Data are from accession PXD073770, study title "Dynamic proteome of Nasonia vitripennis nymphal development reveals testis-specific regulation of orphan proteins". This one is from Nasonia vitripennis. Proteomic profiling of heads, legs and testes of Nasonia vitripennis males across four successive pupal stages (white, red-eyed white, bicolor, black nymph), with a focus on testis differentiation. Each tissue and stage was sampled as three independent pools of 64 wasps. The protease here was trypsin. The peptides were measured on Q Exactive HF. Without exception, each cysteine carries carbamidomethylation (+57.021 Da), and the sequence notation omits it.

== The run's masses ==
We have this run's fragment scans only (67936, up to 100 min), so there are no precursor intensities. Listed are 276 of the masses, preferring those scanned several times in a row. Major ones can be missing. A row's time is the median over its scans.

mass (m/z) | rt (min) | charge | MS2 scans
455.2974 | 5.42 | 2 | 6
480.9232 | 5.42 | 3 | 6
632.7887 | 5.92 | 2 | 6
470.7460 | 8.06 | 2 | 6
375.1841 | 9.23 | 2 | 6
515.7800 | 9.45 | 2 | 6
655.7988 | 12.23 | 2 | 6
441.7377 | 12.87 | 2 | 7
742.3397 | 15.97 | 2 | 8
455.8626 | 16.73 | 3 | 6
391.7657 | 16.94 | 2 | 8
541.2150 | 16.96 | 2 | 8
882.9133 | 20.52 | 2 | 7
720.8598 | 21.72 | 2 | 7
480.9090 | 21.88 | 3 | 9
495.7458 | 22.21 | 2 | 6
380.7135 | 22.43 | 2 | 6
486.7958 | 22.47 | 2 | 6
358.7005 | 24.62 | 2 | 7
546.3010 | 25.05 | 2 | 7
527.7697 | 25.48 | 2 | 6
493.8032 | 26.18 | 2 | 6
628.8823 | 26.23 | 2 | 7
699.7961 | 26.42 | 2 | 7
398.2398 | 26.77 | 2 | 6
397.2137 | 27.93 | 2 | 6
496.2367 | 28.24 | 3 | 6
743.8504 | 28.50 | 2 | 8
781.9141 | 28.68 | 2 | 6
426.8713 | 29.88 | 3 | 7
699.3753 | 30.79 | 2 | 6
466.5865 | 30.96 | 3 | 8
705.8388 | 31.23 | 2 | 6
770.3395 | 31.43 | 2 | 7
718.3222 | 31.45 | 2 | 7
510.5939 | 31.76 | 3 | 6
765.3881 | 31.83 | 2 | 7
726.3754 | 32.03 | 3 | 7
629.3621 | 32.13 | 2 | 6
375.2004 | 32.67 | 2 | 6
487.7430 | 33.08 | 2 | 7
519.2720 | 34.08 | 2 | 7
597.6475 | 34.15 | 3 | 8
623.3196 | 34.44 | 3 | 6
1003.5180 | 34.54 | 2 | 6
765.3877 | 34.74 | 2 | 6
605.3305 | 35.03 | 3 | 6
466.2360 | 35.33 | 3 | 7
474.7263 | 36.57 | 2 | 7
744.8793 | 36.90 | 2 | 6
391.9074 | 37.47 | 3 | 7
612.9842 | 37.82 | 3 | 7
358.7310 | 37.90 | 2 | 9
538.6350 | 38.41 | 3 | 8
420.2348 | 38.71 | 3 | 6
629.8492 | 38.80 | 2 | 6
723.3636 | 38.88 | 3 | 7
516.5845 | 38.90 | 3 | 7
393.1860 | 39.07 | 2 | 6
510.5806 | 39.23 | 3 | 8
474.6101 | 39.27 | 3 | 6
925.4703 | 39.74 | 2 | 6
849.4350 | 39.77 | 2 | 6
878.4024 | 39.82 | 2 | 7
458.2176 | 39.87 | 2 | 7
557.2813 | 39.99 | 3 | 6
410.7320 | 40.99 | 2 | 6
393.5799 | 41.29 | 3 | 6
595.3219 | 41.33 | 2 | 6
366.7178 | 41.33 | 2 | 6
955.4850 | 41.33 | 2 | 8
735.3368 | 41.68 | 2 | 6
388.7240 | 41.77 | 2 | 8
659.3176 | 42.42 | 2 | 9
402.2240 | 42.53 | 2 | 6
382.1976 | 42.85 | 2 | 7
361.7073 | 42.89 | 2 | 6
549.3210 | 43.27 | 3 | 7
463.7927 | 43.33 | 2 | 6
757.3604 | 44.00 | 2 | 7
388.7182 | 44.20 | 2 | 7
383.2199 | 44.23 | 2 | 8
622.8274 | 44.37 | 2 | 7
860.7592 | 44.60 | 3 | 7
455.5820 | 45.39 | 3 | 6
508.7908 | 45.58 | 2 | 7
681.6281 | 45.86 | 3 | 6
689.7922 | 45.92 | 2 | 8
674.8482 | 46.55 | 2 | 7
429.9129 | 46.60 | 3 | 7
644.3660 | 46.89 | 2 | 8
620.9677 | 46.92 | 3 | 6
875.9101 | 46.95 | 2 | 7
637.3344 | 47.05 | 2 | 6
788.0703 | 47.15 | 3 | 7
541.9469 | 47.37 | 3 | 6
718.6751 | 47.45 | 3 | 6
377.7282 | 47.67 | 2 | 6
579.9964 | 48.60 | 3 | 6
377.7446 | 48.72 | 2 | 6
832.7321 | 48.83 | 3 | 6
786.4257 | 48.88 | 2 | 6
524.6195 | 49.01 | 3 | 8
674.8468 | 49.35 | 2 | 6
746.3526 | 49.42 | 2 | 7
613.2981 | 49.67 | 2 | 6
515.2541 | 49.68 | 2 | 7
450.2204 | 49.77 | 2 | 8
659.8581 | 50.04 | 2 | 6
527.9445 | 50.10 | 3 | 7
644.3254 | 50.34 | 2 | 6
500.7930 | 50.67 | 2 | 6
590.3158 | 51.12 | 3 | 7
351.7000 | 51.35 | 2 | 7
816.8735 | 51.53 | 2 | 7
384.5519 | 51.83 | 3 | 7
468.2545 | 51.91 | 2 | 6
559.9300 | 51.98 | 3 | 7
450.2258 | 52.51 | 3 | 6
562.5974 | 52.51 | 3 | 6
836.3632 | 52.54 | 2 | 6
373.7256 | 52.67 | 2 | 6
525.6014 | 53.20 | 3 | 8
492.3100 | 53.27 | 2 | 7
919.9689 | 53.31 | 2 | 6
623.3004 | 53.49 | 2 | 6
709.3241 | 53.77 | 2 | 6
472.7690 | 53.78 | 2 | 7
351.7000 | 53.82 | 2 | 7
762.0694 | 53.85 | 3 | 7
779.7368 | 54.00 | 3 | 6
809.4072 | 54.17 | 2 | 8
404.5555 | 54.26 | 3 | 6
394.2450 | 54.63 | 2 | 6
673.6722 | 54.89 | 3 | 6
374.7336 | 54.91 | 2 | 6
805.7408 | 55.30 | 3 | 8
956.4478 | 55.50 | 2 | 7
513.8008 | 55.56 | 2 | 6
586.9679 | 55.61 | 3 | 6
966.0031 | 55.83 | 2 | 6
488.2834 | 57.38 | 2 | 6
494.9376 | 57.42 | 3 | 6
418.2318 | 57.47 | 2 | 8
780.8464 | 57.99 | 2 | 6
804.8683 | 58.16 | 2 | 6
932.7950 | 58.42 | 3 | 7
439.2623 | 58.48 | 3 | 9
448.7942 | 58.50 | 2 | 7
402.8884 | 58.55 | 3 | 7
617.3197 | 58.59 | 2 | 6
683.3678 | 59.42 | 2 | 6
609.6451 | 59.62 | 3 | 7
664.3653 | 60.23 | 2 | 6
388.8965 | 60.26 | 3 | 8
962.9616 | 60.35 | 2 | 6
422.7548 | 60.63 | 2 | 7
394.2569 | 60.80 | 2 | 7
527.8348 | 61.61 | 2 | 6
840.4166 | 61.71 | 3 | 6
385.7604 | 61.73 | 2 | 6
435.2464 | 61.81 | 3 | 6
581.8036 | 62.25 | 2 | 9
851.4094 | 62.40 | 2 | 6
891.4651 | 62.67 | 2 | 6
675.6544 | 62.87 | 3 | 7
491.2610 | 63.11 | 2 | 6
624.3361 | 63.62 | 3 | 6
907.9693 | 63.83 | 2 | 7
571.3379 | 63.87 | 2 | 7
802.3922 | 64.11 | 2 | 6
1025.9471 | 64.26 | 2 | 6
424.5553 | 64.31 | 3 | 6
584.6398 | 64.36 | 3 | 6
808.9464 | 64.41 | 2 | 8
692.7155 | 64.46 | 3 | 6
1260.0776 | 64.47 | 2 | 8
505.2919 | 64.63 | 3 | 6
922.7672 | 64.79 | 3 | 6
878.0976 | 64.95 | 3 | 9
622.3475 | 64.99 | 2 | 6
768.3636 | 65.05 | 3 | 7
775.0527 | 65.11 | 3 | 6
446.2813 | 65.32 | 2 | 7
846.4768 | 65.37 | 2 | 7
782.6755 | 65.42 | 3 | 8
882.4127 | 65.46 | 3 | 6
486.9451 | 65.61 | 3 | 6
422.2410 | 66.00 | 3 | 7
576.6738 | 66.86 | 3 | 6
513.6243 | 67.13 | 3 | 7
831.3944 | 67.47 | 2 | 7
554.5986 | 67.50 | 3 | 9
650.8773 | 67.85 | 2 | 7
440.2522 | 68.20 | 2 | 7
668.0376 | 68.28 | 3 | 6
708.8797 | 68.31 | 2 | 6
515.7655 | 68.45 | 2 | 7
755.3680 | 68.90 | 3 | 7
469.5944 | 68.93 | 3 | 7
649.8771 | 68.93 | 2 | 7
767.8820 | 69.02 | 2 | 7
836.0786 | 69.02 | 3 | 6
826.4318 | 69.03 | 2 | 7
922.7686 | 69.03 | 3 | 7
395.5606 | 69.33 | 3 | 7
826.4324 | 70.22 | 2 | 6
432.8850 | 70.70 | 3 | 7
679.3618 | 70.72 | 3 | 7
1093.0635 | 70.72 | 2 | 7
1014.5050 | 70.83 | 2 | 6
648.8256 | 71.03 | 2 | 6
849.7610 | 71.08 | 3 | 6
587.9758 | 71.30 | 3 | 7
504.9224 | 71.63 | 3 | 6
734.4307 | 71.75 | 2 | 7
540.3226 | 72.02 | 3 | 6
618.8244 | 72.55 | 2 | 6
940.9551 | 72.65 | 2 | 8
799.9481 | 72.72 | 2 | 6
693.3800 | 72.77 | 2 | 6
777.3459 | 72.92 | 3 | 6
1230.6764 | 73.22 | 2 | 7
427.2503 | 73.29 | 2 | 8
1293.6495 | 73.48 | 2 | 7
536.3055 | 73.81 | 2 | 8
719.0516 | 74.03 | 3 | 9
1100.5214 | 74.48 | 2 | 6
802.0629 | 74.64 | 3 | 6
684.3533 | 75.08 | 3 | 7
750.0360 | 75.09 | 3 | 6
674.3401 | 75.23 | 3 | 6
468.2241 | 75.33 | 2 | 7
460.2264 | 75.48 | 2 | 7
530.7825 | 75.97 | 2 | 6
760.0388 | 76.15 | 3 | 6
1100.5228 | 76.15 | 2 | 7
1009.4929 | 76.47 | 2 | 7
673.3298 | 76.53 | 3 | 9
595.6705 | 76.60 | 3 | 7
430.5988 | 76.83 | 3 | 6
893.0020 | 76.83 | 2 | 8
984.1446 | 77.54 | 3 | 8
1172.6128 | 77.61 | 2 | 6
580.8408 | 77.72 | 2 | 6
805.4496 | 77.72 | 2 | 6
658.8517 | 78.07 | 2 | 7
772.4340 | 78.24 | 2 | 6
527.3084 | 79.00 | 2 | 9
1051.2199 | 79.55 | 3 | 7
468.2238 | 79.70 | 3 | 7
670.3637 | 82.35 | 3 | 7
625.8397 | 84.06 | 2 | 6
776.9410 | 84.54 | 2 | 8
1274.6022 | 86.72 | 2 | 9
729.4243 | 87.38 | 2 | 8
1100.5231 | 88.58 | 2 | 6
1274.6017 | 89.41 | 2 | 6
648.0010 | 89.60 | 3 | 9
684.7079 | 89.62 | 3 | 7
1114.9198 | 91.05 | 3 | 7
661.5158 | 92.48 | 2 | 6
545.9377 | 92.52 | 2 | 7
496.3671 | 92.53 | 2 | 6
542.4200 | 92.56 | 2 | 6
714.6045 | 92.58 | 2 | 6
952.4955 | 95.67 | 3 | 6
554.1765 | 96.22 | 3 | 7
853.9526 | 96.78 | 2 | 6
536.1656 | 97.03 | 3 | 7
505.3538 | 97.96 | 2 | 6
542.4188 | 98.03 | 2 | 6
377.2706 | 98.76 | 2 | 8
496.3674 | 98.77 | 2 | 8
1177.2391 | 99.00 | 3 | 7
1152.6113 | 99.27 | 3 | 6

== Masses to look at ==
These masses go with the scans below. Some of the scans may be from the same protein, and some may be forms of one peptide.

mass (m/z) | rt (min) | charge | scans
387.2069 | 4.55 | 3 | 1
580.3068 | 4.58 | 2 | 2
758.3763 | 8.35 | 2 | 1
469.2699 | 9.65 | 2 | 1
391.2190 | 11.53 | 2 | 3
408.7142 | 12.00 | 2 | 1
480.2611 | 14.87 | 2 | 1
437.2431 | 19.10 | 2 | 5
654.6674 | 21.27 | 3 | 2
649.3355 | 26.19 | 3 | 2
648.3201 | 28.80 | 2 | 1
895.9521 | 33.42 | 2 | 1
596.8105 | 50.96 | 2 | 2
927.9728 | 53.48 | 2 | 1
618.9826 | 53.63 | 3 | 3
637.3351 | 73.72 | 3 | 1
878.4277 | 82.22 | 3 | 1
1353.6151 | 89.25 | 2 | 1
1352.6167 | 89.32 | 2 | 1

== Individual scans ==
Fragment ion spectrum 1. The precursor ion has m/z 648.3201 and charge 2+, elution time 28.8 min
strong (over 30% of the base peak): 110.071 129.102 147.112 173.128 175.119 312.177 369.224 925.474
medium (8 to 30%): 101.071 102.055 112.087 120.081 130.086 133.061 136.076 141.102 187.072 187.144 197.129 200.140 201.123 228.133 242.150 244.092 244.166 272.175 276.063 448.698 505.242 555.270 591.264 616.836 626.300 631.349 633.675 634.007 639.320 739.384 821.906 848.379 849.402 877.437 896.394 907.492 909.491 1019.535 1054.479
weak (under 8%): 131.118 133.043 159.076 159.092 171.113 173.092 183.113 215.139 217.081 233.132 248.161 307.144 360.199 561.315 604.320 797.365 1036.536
Fragment assignments:
ion	m/z
y1 +R	175.119
y2 +H	312.177
y6	626.300
y7 +I	739.384
y9 +GL	909.491
a1	102.055
a2	173.092
p-H2O^2	639.320
internal GEG	244.092
Imm-H	110.071
Imm-R-NH3	112.087
Candidate: EAGEGLIAAGN(deam)HR (fairly high, 85%)

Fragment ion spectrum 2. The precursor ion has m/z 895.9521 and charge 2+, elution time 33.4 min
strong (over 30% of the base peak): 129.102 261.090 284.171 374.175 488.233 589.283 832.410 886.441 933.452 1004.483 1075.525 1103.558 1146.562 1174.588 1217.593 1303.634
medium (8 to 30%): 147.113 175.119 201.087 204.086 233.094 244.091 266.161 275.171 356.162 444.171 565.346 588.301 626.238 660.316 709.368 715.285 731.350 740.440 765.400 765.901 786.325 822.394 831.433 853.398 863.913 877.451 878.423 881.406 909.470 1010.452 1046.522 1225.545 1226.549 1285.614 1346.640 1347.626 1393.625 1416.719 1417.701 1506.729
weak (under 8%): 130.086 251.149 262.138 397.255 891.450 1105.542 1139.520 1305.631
Fragment assignments:
ion	m/z
y1 +K	147.113
y2 +H	284.171
y3 +I	397.255
y5 +PA	565.346
y8 +EQS	909.470
y9 +H	1046.522
y10 +G	1103.558
y11 +A	1174.588
y12 +E	1303.634
y13 +I	1416.719
y14^2 +L	765.400
b2 +EM	261.090
b3 +L	374.175
b8	881.406
b9 +E	1010.452
b11 +QS	1225.545
b13 +PA	1393.625
b14 +I	1506.729
b15^2 +H	822.394
y1-H2O	129.102
y1-NH3	130.086
y2-H2O	266.161
y12-H2O	1285.614
b3-H2O	356.162
a2	233.094
p-H2O^2	886.441
internal EA	201.087
internal IH	251.149
y14^2 13C	765.901
b11 13C	1226.549
Candidate: EMLIEAGHEQSPAIHK isolated at M+1 (high, 99%)

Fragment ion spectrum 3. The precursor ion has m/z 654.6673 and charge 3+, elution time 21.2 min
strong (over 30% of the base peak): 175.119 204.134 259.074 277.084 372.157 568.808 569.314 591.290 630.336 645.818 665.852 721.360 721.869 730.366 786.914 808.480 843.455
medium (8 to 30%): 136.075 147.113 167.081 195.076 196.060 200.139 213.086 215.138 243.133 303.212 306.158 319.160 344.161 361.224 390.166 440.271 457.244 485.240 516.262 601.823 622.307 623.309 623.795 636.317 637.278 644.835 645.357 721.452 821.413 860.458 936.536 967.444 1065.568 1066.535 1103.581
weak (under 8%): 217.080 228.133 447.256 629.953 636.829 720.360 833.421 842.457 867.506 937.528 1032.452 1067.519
Fragment assignments:
ion	m/z
y1 +R	175.119
y2 +K	303.212
y3 +H	440.271
y6 +PAI	721.452
y6^2	361.224
y7 +S	808.480
y8 +Q	936.536
y9 +E	1065.568
y10^2 +H	601.823
y11^2 +G	630.336
y12^2 +A	665.852
y13^2 +E	730.366
y14^2 +I	786.914
y15^2 +L	843.455
b2 +EM(ox)	277.084
b3 +L	390.166
y13-H2O^2	721.360
y13-NH3^2	721.869
b2-CH4SO	213.086
b2-H2O	259.074
b3-H2O	372.157
b4-H2O	485.240
internal IE-CO	215.138
internal IE	243.133
Candidate: EM(ox)LIEAGHEQSPAIHKR (high, 99%)
Probably co-isolated: GLGPDHALVKDGK (2+), giving y1 147.113, y2 204.134, b3 228.133, y3 319.160, y4 447.256, b9 860.458, y8 867.506, b11 1103.581

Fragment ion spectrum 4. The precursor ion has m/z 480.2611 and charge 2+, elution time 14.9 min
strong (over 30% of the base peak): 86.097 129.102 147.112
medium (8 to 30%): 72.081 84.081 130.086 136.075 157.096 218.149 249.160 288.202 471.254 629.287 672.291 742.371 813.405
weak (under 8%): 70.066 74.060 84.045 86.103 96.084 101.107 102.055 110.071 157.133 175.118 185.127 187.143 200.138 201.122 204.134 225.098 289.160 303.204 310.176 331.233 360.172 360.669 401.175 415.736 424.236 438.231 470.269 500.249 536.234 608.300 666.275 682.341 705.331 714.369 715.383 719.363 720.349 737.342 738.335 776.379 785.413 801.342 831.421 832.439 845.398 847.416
Fragment assignments:
ion	m/z
y1 +K	147.112
y2 +A	218.149
y3 +L	331.233
y7^2	415.736
b3 +ERD	401.175
b4 +V	500.249
b5 +E	629.287
b6 +L	742.371
b7 +A	813.405
y1-H2O	129.102
y1-NH3	130.086
y2-H2O	200.138
y2-NH3	201.122
a1	102.055
a7	785.413
p-H2O^2	471.254
internal LA-CO	157.133
internal LA	185.127
Imm-V	72.081
Imm-E-H2O	84.045
Imm-K-NH3	84.081
Imm-L/I	86.097
Imm-K	101.107
Candidate: ERDVELAK (high, 99%)

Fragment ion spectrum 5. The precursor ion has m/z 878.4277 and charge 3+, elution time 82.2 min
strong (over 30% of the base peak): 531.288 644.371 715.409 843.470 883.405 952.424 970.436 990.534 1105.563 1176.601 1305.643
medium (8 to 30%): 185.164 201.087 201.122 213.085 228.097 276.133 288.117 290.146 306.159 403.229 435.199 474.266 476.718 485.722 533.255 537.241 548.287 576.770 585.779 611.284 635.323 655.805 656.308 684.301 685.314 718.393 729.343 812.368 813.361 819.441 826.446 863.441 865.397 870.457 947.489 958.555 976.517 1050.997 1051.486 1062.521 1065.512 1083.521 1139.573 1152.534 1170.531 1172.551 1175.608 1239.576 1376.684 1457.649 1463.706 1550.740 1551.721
Fragment assignments:
ion	m/z
y2 +DR	290.146
y3 +L	403.229
y4 +A	474.266
y5 +G	531.288
y6 +L	644.371
y7 +A	715.409
y8 +Q	843.470
y9 +F	990.534
y10 +D	1105.563
y11 +A	1176.601
y12 +E	1305.643
y13 +A	1376.684
y14 +S	1463.706
y15 +S	1550.740
b2 +EA	201.087
b5 +HAQ	537.241
b7 +FQ	812.368
b8 +A	883.405
b9 +S	970.436
b9^2	485.722
b10 +L	1083.521
b11^2 +S	585.779
y8-NH3	826.446
b8-H2O	865.397
b9-H2O	952.424
b9-H2O^2	476.718
b10-H2O	1065.512
b10-H2O^2	533.255
b11-H2O	1152.534
b11-H2O^2	576.770
b12-H2O	1239.576
b13-H2O^2	655.805
b16-H2O^2	813.361
internal SL	201.122
internal QF	276.133
internal SAE	288.117
b13-H2O^2 13C	656.308
Candidate: EAHAQFQASLSSAEADFQALGALDR (high, 99%)

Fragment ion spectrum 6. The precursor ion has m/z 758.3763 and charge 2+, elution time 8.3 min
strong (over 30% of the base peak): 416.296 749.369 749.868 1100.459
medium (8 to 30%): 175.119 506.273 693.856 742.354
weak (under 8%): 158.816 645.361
Fragment assignments:
ion	m/z
y1 +R	175.119
y3 +KL	416.296
y5 +ND	645.361
y11^2	693.856
b6	742.354
b9 +END	1100.459
p-H2O^2	749.369
p-NH3^2	749.868
Candidate: EAQRQEENDKLR (fairly high, 90%)

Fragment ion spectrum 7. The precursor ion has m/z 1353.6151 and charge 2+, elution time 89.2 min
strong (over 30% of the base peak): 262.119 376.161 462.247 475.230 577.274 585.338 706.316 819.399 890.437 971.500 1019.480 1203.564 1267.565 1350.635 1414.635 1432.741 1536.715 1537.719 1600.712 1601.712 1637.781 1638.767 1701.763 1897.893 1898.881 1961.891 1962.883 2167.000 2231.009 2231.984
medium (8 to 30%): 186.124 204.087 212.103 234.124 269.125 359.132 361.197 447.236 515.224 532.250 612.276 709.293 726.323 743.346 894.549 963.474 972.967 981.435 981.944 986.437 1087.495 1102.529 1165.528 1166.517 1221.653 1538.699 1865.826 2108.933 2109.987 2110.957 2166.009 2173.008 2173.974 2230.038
Fragment assignments:
ion	m/z
y2 +WR	361.197
y3 +T	462.247
y4 +D	577.274
y5 +E	706.316
y6 +L	819.399
y7 +A	890.437
y8 +E	1019.480
y9 +M(ox)	1166.517
y10 +T	1267.565
y11 +F	1414.635
y12 +W	1600.712
y13 +T	1701.763
y15 +PY	1961.891
y15^2	981.435
b2 +NF	262.119
b3 +N	376.161
b4 +V	475.230
b5 +G	532.250
b7 +PN	743.346
b13	1538.699
y10-CH4SO	1203.564
y11-CH4SO	1350.635
y12-CH4SO	1536.715
b3-NH3	359.132
b5-NH3	515.224
b6-NH3	612.276
b7-NH3	726.323
b9-NH3	986.437
b10-NH3	1087.495
a2	234.124
a4	447.236
internal PN	212.103
internal GPN	269.125
y15^2 13C	981.944
y12-CH4SO 13C	1537.719
y12 13C	1601.712
y15 13C	1962.883
Candidate: NFNVGPNPYTWFTM(ox)EALEDTWR isolated at M+2 (medium, 80%); else NFNVGPN(deam)PYTWFTM(ox)EALEDTWR isolated at M+1 (very low, 15%)
The 1 Da shift has two readings: isotope or deamidation.

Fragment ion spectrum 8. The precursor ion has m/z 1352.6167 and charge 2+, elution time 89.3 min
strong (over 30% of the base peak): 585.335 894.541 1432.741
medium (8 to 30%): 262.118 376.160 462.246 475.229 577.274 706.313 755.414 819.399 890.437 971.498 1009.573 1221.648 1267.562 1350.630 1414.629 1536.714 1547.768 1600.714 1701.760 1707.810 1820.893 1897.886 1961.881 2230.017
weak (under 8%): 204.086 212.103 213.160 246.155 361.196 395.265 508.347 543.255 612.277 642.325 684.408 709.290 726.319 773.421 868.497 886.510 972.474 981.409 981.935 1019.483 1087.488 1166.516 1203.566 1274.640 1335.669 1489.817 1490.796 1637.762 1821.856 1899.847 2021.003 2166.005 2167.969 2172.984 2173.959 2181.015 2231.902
Fragment assignments:
ion	m/z
y2 +WR	361.196
y3 +T	462.246
y4 +D	577.274
y5 +E	706.313
y6 +L	819.399
y7 +A	890.437
y8 +E	1019.483
y9 +M(ox)	1166.516
y10 +T	1267.562
y11 +F	1414.629
y12 +W	1600.714
y13 +T	1701.760
y15 +PY	1961.881
y17 +PN	2172.984
y18 +G	2230.017
b2 +NF	262.118
b3 +N	376.160
b4 +V	475.229
y10-CH4SO	1203.566
y11-CH4SO	1350.630
y12-CH4SO	1536.714
y13-CH4SO	1637.762
y15-CH4SO	1897.886
y18-CH4SO	2166.005
b6-NH3	612.277
b7-NH3	726.319
b10-NH3	1087.488
Candidate: NFNVGPNPYTWFTM(ox)EALEDTWR (high, 99%)

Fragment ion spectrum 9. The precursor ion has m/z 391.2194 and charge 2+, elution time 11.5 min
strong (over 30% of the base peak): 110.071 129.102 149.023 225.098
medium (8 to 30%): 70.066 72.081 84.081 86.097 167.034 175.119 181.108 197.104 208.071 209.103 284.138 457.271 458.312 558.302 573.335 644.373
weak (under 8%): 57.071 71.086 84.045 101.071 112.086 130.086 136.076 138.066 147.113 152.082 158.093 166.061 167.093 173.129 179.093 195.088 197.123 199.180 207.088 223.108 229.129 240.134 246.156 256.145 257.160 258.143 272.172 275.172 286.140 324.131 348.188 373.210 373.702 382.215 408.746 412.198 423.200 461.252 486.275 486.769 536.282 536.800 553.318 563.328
Fragment assignments:
ion	m/z
y1 +R	175.119
y2 +A	246.156
y4 +VI	458.312
y5 +D	573.335
y6 +A	644.373
b2 +HA	209.103
b3 +D	324.131
b4 +V	423.200
b5 +I	536.282
y1-NH3	158.093
y2-NH3	229.129
a2	181.108
p-H2O^2	382.215
internal ADV	286.140
Imm-V	72.081
Imm-L/I	86.097
Imm-H	110.071
Imm-R-NH3	112.086
Candidate: HADVIAR (high, 99%)

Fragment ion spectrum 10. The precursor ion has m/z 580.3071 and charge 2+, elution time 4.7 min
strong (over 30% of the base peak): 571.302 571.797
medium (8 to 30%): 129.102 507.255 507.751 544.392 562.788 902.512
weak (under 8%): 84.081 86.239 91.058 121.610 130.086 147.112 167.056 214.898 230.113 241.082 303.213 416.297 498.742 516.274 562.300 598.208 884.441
Fragment assignments:
ion	m/z
y1 +K	147.112
y2 +R	303.213
y3 +L	416.297
y4 +K	544.392
y8^2	516.274
b8^2	507.255
y1-H2O	129.102
y1-NH3	130.086
b2-NH3	241.082
b5-H2O	598.208
b8-NH3^2	498.742
a2	230.113
p-H2O^2	571.302
p-NH3^2	571.797
Imm-K-NH3	84.081
Candidate: QEENDKLRK (high, 99%)

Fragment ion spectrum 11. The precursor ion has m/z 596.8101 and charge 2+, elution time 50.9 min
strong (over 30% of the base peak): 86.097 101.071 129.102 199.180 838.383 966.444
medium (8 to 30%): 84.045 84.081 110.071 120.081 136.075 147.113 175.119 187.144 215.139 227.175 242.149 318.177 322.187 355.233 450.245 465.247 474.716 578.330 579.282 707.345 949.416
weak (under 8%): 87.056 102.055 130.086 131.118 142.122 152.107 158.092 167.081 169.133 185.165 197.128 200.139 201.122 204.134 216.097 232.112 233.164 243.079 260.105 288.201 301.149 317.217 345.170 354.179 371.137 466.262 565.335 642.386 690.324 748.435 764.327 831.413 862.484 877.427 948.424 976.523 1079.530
Fragment assignments:
ion	m/z
y1 +R	175.119
y2 +F	322.187
y3 +Q	450.245
y4 +E	579.282
y5 +Q	707.345
y5^2	354.179
y6 +M	838.383
y7 +Q	966.444
y8 +L	1079.530
b2 +LL	227.175
b3 +Q	355.233
y1-NH3	158.092
y5-NH3	690.324
y5-H2O^2	345.170
y7-NH3	949.416
y7-H2O^2	474.716
a2	199.180
internal QM-CO	232.112
internal LQ	242.149
internal QM	260.105
Imm-E-H2O	84.045
Imm-L/I	86.097
Imm-Q	101.071
Imm-E	102.055
Imm-F	120.081
Candidate: LLQMQEQFR (high, 99%)
Probably co-isolated: LTNNGLLFNGK (2+), giving y1 147.113, y2 204.134, b2 215.139, y3 318.177, y4 465.247, y5 578.330, y7 748.435, y9 976.523

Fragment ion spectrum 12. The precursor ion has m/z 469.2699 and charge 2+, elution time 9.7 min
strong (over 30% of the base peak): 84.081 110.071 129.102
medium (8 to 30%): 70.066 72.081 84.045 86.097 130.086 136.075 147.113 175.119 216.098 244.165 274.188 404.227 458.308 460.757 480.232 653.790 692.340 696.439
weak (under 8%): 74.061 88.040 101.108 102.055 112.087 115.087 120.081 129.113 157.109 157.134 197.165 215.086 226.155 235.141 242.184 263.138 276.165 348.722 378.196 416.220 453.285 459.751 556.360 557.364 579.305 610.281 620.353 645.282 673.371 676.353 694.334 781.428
Relative to scan 9, this peptide measures about 156.10 Da heavier. Shared peaks include that scan's y1 and y4. Shifted by that mass: scan 9's b3 to 480.232 (b4 here), b4 to 579.305 (b5 here).
Fragment assignments:
ion	m/z
y1 +R	175.119
y4 +VIA	458.308
y7 +HAD	781.428
b4	480.232
b5 +V	579.305
y1-H2O	157.109
a1	129.113
p-NH3^2	460.757
Imm-V	72.081
Imm-L/I	86.097
Imm-D	88.040
Imm-H	110.071
Imm-R-NH3	112.087
Candidate: RHADVIAR (fairly high, 90%)

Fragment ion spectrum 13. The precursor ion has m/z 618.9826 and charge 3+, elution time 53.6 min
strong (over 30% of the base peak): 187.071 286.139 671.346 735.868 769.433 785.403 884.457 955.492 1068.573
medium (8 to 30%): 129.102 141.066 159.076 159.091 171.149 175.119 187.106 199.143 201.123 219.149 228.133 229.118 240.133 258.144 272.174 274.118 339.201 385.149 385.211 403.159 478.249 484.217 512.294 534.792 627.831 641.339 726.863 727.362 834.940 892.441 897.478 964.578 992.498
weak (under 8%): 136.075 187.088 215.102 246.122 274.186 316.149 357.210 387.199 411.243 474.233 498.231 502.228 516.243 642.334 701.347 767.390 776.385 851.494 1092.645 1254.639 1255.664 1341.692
Fragment assignments:
ion	m/z
y1 +R	175.119
y2 +V	274.186
y3 +H	411.243
y4 +T	512.294
y5 +E	641.339
y6 +K	769.433
y7 +D	884.457
y8 +A	955.492
y8^2	478.249
y9 +I	1068.573
y9^2	534.792
y10^2 +W	627.831
y11 +S	1341.692
y11^2	671.346
y12^2 +E	735.868
y13^2 +V	785.403
y14^2 +V	834.940
y15^2 +D	892.441
b2 +AD	187.071
b3 +V	286.139
b4 +V	385.211
y12-H2O^2	726.863
y12-NH3^2	727.362
a2	159.076
a3	258.144
a4	357.210
internal VV-CO	171.149
internal DV-CO	187.106
internal VV	199.143
internal VE-CO	201.123
internal DV	215.102
internal VE	229.118
internal SW-CO	246.122
internal SW	274.118
internal VES	316.149
internal ESW-H2O	385.149
internal SWI	387.199
internal ESW	403.159
internal VESW	502.228
internal ESWI	516.243
Imm-W	159.091
Candidate: ADVVESWIADKETHVR (high, 99%)

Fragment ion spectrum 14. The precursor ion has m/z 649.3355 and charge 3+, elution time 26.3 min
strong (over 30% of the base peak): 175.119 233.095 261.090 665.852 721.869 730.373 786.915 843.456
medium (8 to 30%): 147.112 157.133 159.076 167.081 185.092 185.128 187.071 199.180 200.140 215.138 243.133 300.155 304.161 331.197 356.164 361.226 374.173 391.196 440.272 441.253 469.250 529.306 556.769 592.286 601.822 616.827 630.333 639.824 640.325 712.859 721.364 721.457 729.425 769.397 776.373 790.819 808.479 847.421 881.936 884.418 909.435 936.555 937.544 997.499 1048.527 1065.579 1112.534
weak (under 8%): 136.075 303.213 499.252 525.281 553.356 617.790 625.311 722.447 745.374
Compared with scan 3, this peptide measures about 16.00 Da lighter. The peaks in common include that scan's y7, y9, y10^2, y11^2, y12^2, y13^2, y14^2 and y15^2. Shifted by that mass: scan 3's b2 to 261.090, b3 to 374.173.
Fragment assignments:
ion	m/z
y1 +R	175.119
y2 +K	303.213
y3 +H	440.272
y4 +I	553.356
y6^2 +PA	361.226
y7 +S	808.479
y9 +EQ	1065.579
y10^2 +H	601.822
y11^2 +G	630.333
y12^2 +A	665.852
y13^2 +E	730.373
y14^2 +I	786.915
y15^2 +L	843.456
b2 +EM	261.090
b3 +L	374.173
y13-H2O^2	721.364
b3-H2O	356.164
b4-H2O	469.250
a2	233.095
internal SP-H2O	167.081
internal SP	185.092
internal IE-CO	215.138
internal IE	243.133
y13-H2O^2 13C	721.869
Candidate: EMLIEAGHEQSPAIHKR (high, 99%)
Probably co-isolated: LADIDKM(ox)YPSK (2+), giving y1 147.112, b2 185.128, b3 300.155, y3 331.197, y7 884.418, y8 997.499, y9 1112.534

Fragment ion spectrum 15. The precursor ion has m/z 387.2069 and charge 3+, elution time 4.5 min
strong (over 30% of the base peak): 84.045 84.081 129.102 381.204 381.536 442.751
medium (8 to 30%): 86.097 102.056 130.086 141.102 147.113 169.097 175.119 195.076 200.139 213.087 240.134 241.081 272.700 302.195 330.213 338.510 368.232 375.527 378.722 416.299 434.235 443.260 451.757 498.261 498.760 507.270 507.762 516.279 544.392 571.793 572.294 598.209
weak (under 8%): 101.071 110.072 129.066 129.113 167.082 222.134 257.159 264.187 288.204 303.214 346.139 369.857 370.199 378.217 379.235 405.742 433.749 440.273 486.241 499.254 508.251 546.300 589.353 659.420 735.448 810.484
Same neutral mass as scan 10, at another charge and at about the same time. Recurring here: that scan's y1, y2, y3, y4 and y8^2.
Fragment assignments:
ion	m/z
y1 +K	147.113
y2 +R	303.214
y3 +L	416.299
y4 +K	544.392
y4^2	272.700
y5 +D	659.420
y5^2	330.213
y7^2 +EN	451.757
y8^2 +E	516.279
y1-H2O	129.102
y1-NH3	130.086
y3-NH3^2	200.139
y4-NH3^2	264.187
y6-NH3^2	378.722
y7-H2O^2	442.751
y8-H2O^2	507.270
y8-NH3^2	507.762
b2-NH3	241.081
b5-H2O	598.209
a1	101.071
p-H2O^3	381.204
p-NH3^3	381.536
Imm-E-H2O	84.045
Imm-K-NH3	84.081
Imm-L/I	86.097
Imm-E	102.056
Imm-R	129.113
Candidate: QEENDKLRK (high, 99%)

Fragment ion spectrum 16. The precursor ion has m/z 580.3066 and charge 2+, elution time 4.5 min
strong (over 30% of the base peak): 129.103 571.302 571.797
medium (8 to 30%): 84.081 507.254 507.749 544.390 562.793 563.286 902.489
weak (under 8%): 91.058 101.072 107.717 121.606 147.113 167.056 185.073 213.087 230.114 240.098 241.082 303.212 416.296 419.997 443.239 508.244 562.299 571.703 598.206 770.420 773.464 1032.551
The same neutral mass as scan 15, in a different charge state and at about the same time. Shared peaks include that scan's y1, y2, y3 and y4.
Fragment assignments:
ion	m/z
y1 +K	147.113
y2 +R	303.212
y3 +L	416.296
y4 +K	544.390
y6 +ND	773.464
y7 +E	902.489
b8^2	507.254
y1-H2O	129.103
y7-NH3^2	443.239
b2-H2O	240.098
b2-NH3	241.082
b5-H2O	598.206
a1	101.072
a2	230.114
p-H2O^2	571.302
p-NH3^2	571.797
Imm-K-NH3	84.081
Candidate: QEENDKLRK (high, 99%)

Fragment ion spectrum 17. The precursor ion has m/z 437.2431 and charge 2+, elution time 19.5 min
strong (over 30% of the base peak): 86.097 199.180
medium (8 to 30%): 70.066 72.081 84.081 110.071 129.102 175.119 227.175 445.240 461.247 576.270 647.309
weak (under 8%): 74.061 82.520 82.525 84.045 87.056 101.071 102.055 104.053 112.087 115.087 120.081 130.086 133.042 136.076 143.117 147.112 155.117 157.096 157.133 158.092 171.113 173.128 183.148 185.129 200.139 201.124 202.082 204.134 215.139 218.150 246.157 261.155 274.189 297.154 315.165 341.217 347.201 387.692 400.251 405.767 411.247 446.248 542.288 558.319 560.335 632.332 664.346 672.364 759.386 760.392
Fragment assignments:
ion	m/z
y1 +R	175.119
y2 +A	246.157
y4 +SQ	461.247
y5 +D	576.270
y6 +A	647.309
y7 +L	760.392
b2 +LL	227.175
y1-NH3	158.092
a2	199.180
internal LA-CO	157.133
internal LA	185.129
Imm-Q-NH3	84.045
Imm-L/I	86.097
Imm-Q	101.071
Imm-R-NH3	112.087
Candidate: LLADSQAR (high, 99%)

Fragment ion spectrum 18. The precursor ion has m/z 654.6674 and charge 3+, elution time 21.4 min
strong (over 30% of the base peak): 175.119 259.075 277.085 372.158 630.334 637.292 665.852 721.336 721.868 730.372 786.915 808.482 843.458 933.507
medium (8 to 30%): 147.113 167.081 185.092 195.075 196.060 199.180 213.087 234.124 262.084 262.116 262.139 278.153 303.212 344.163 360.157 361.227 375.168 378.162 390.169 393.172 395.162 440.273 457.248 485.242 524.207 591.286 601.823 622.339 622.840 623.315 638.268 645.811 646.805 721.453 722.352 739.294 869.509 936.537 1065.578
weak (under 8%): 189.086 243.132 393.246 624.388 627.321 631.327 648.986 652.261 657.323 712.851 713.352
Same precursor as scan 3 and at about the same time. The peaks in common include that scan's y8, y9, y10^2, y11^2, y12^2, y13^2, y14^2 and y15^2.
Fragment assignments:
ion	m/z
y1 +R	175.119
y2 +K	303.212
y3 +H	440.273
y5 +AI	624.388
y6 +P	721.453
y6^2	361.227
y7 +S	808.482
y8 +Q	936.537
y9 +E	1065.578
y10^2 +H	601.823
y11^2 +G	630.334
y12^2 +A	665.852
y13^2 +E	730.372
y14^2 +I	786.915
y15^2 +L	843.458
b2 +EM(ox)	277.085
b3 +L	390.169
b2-CH4SO	213.087
b2-H2O	259.075
b3-H2O	372.158
b4-H2O	485.242
p-NH3^3	648.986
internal SP-H2O	167.081
internal SP	185.092
internal IE	243.132
Candidate: EM(ox)LIEAGHEQSPAIHKR (high, 99%)

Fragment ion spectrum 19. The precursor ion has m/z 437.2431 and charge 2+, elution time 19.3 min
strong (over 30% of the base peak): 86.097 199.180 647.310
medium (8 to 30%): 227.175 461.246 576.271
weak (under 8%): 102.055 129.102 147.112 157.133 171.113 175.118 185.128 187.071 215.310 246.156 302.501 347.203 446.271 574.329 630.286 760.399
The same precursor as scan 17 and at about the same time. The peaks in common include that scan's b2, y1, y2, y4, y5, y6 and y7.
Fragment assignments:
ion	m/z
y1 +R	175.118
y2 +A	246.156
y4 +SQ	461.246
y5 +D	576.271
y6 +A	647.310
y7 +L	760.399
b2 +LL	227.175
y6-NH3	630.286
a2	199.180
internal LA-CO	157.133
internal LA	185.128
internal AD	187.071
Imm-L/I	86.097
Candidate: LLADSQAR (high, 99%)

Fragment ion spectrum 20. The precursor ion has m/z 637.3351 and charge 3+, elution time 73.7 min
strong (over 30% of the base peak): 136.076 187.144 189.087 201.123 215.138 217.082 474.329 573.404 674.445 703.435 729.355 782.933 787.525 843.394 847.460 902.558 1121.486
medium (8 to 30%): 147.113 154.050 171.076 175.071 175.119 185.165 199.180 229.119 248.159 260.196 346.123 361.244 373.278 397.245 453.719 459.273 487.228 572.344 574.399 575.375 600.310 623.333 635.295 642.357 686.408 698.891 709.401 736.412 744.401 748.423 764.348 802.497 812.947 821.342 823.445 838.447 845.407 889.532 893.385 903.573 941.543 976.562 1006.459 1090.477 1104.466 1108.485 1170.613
Fragment assignments:
ion	m/z
y1 +K	147.113
y2 +T	248.159
y3 +L	361.244
y4 +L	474.329
y5 +T	575.375
y6 +Q	703.435
y7 +V	802.497
y8 +S	889.532
y9 +S	976.562
y13^2	709.401
y14^2 +F	782.933
y15^2 +E	847.460
b2 +SE	217.082
b3 +E	346.123
b7	821.342
b10 +LSS	1108.485
y6-NH3	686.408
y15-H2O^2	838.447
b10-H2O	1090.477
a2	189.087
Candidate: SEEFGRDLSSVQTLLTK (high, 99%)

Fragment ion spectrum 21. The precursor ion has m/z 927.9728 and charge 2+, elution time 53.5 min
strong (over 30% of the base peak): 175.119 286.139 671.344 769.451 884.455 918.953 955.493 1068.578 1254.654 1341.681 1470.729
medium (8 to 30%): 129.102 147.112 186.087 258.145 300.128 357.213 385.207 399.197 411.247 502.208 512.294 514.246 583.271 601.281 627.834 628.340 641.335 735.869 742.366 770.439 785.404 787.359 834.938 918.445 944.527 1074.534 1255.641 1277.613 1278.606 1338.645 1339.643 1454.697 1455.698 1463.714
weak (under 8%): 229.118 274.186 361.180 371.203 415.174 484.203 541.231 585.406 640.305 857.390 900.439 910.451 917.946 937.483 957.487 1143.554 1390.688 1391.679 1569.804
The same neutral mass as scan 13, in a different charge state and at about the same time. The peaks in common include that scan's y8, y9, y10^2, y11, y11^2, y12^2, y13^2 and y14^2.
Fragment assignments:
ion	m/z
y1 +R	175.119
y2 +V	274.186
y3 +H	411.247
y4 +T	512.294
y5 +E	641.335
y7 +DK	884.455
y8 +A	955.493
y9 +I	1068.578
y10 +W	1254.654
y10^2	627.834
y11 +S	1341.681
y11^2	671.344
y12 +E	1470.729
y12^2	735.869
y13 +V	1569.804
y13^2	785.404
y14^2 +V	834.938
b3 +ADV	286.139
b4 +V	385.207
b5 +E	514.246
b6 +S	601.281
b7 +W	787.359
b8 +I	900.439
y8-H2O	937.483
b6-H2O	583.271
a3	258.145
a4	357.213
internal VE	229.118
Candidate: ADVVESWIADKETHVR (high, 99%)

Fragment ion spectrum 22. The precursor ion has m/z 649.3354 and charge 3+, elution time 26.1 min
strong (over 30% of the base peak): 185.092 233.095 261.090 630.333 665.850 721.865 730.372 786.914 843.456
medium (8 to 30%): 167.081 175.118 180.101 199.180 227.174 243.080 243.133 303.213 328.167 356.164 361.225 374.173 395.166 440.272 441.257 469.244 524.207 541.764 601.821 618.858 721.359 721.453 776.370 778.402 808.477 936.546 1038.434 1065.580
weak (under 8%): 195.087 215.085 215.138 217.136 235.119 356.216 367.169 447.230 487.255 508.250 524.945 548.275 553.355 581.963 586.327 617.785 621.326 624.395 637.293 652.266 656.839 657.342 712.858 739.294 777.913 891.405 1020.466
Same precursor as scan 14 and at about the same time. The peaks in common include that scan's y7, y9, y10^2, y11^2, y12^2, y13^2, y14^2 and y15^2.
Fragment assignments:
ion	m/z
y1 +R	175.118
y2 +K	303.213
y3 +H	440.272
y4 +I	553.355
y5 +A	624.395
y6^2 +P	361.225
y7 +S	808.477
y9 +EQ	1065.580
y10^2 +H	601.821
y11^2 +G	630.333
y12^2 +A	665.850
y13^2 +E	730.372
y14^2 +I	786.914
y14^3	524.945
y15^2 +L	843.456
b2 +EM	261.090
b3 +L	374.173
b4 +I	487.255
y11-H2O^2	621.326
y12-H2O^2	656.839
y12-NH3^2	657.342
y13-H2O^2	721.359
y13-NH3^2	721.865
y14-H2O^2	777.913
y14-NH3^2	778.402
b2-H2O	243.080
b3-H2O	356.164
b4-H2O	469.244
a2	233.095
internal SP-H2O	167.081
internal SP	185.092
internal GH	195.087
internal LI-CO	199.180
internal IE-CO	215.138
internal LI	227.174
internal IE	243.133
internal LIE	356.216
internal HEQ	395.166
Candidate: EMLIEAGHEQSPAIHKR (high, 99%)
Probably co-isolated: LM(ox)M(ox)DPMTGTNR (2+), giving y4 447.230, y5 548.275, y7 776.370, y9 1038.434

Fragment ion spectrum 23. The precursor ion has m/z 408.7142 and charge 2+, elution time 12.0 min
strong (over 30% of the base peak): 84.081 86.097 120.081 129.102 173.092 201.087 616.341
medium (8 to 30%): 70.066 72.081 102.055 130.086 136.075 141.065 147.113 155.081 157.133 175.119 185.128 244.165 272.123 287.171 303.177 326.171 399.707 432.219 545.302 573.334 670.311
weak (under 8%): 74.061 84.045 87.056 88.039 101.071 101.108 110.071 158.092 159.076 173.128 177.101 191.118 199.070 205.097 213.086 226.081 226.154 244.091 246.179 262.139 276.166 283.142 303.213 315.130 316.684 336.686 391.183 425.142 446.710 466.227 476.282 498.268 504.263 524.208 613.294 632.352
Fragment assignments:
ion	m/z
y1 +R	175.119
y2 +Q	303.177
y3 +E	432.219
y4 +I	545.302
y5 +A	616.341
b2 +AE	201.087
b3 +A	272.123
y1-NH3	158.092
a2	173.092
p-H2O^2	399.707
Imm-E-H2O	84.045
Imm-L/I	86.097
Imm-Q	101.071
Imm-E	102.055
Candidate: AEAIEQR (high, 98%)

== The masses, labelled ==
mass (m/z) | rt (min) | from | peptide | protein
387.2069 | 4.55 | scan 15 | QEENDKLRK | Spectrin alpha chain (A0A7M7IPM5)
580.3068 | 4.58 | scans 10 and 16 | QEENDKLRK | Spectrin alpha chain (A0A7M7IPM5)
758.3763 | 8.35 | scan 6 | EAQRQEENDKLR | Spectrin alpha chain (A0A7M7IPM5)
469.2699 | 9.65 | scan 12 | RHADVIAR | Spectrin alpha chain (A0A7M7IPM5)
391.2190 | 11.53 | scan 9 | HADVIAR | Spectrin alpha chain (A0A7M7IPM5)
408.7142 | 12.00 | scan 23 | AEAIEQR | Spectrin alpha chain (A0A7M7IPM5)
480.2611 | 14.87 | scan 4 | ERDVELAK | Spectrin alpha chain (A0A7M7IPM5)
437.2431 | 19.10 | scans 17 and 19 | LLADSQAR | Spectrin alpha chain (A0A7M7IPM5)
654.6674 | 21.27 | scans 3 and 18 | EM(ox)LIEAGHEQSPAIHKR | Spectrin alpha chain (A0A7M7IPM5)
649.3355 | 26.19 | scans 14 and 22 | EMLIEAGHEQSPAIHKR | Spectrin alpha chain (A0A7M7IPM5)
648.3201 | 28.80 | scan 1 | EAGEGLIAAGN(deam)HR | Spectrin alpha chain (A0A7M7IPM5)
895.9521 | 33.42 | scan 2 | EMLIEAGHEQSPAIHK isolated at M+1 | Spectrin alpha chain (A0A7M7IPM5)
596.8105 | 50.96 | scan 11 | LLQMQEQFR | Spectrin alpha chain (A0A7M7IPM5)
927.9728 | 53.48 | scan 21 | ADVVESWIADKETHVR | Spectrin alpha chain (A0A7M7IPM5)
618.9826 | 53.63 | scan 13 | ADVVESWIADKETHVR | Spectrin alpha chain (A0A7M7IPM5)
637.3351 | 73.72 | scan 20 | SEEFGRDLSSVQTLLTK | Spectrin alpha chain (A0A7M7IPM5)
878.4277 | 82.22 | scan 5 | EAHAQFQASLSSAEADFQALGALDR | Spectrin alpha chain (A0A7M7IPM5)
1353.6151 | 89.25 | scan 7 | NFNVGPNPYTWFTM(ox)EALEDTWR isolated at M+2 (uncertain) | Spectrin alpha chain (A0A7M7IPM5)
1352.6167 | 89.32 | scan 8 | NFNVGPNPYTWFTM(ox)EALEDTWR | Spectrin alpha chain (A0A7M7IPM5)

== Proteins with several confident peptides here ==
- Scans 1, 2, 3, 4, 5, 6, 7, 8, 9, 10, 11, 12, 13, 14, 15, 16, 17, 18, 19, 20, 21, 22 and 23: 15 peptides of Spectrin alpha chain (A0A7M7IPM5). These scans cover residues 1900-1919, 1954-1986, 2010-2033, 2037-2044, 2048-2056, 2100-2124, 2128-2149 and 2157-2177 of its 2436 residues.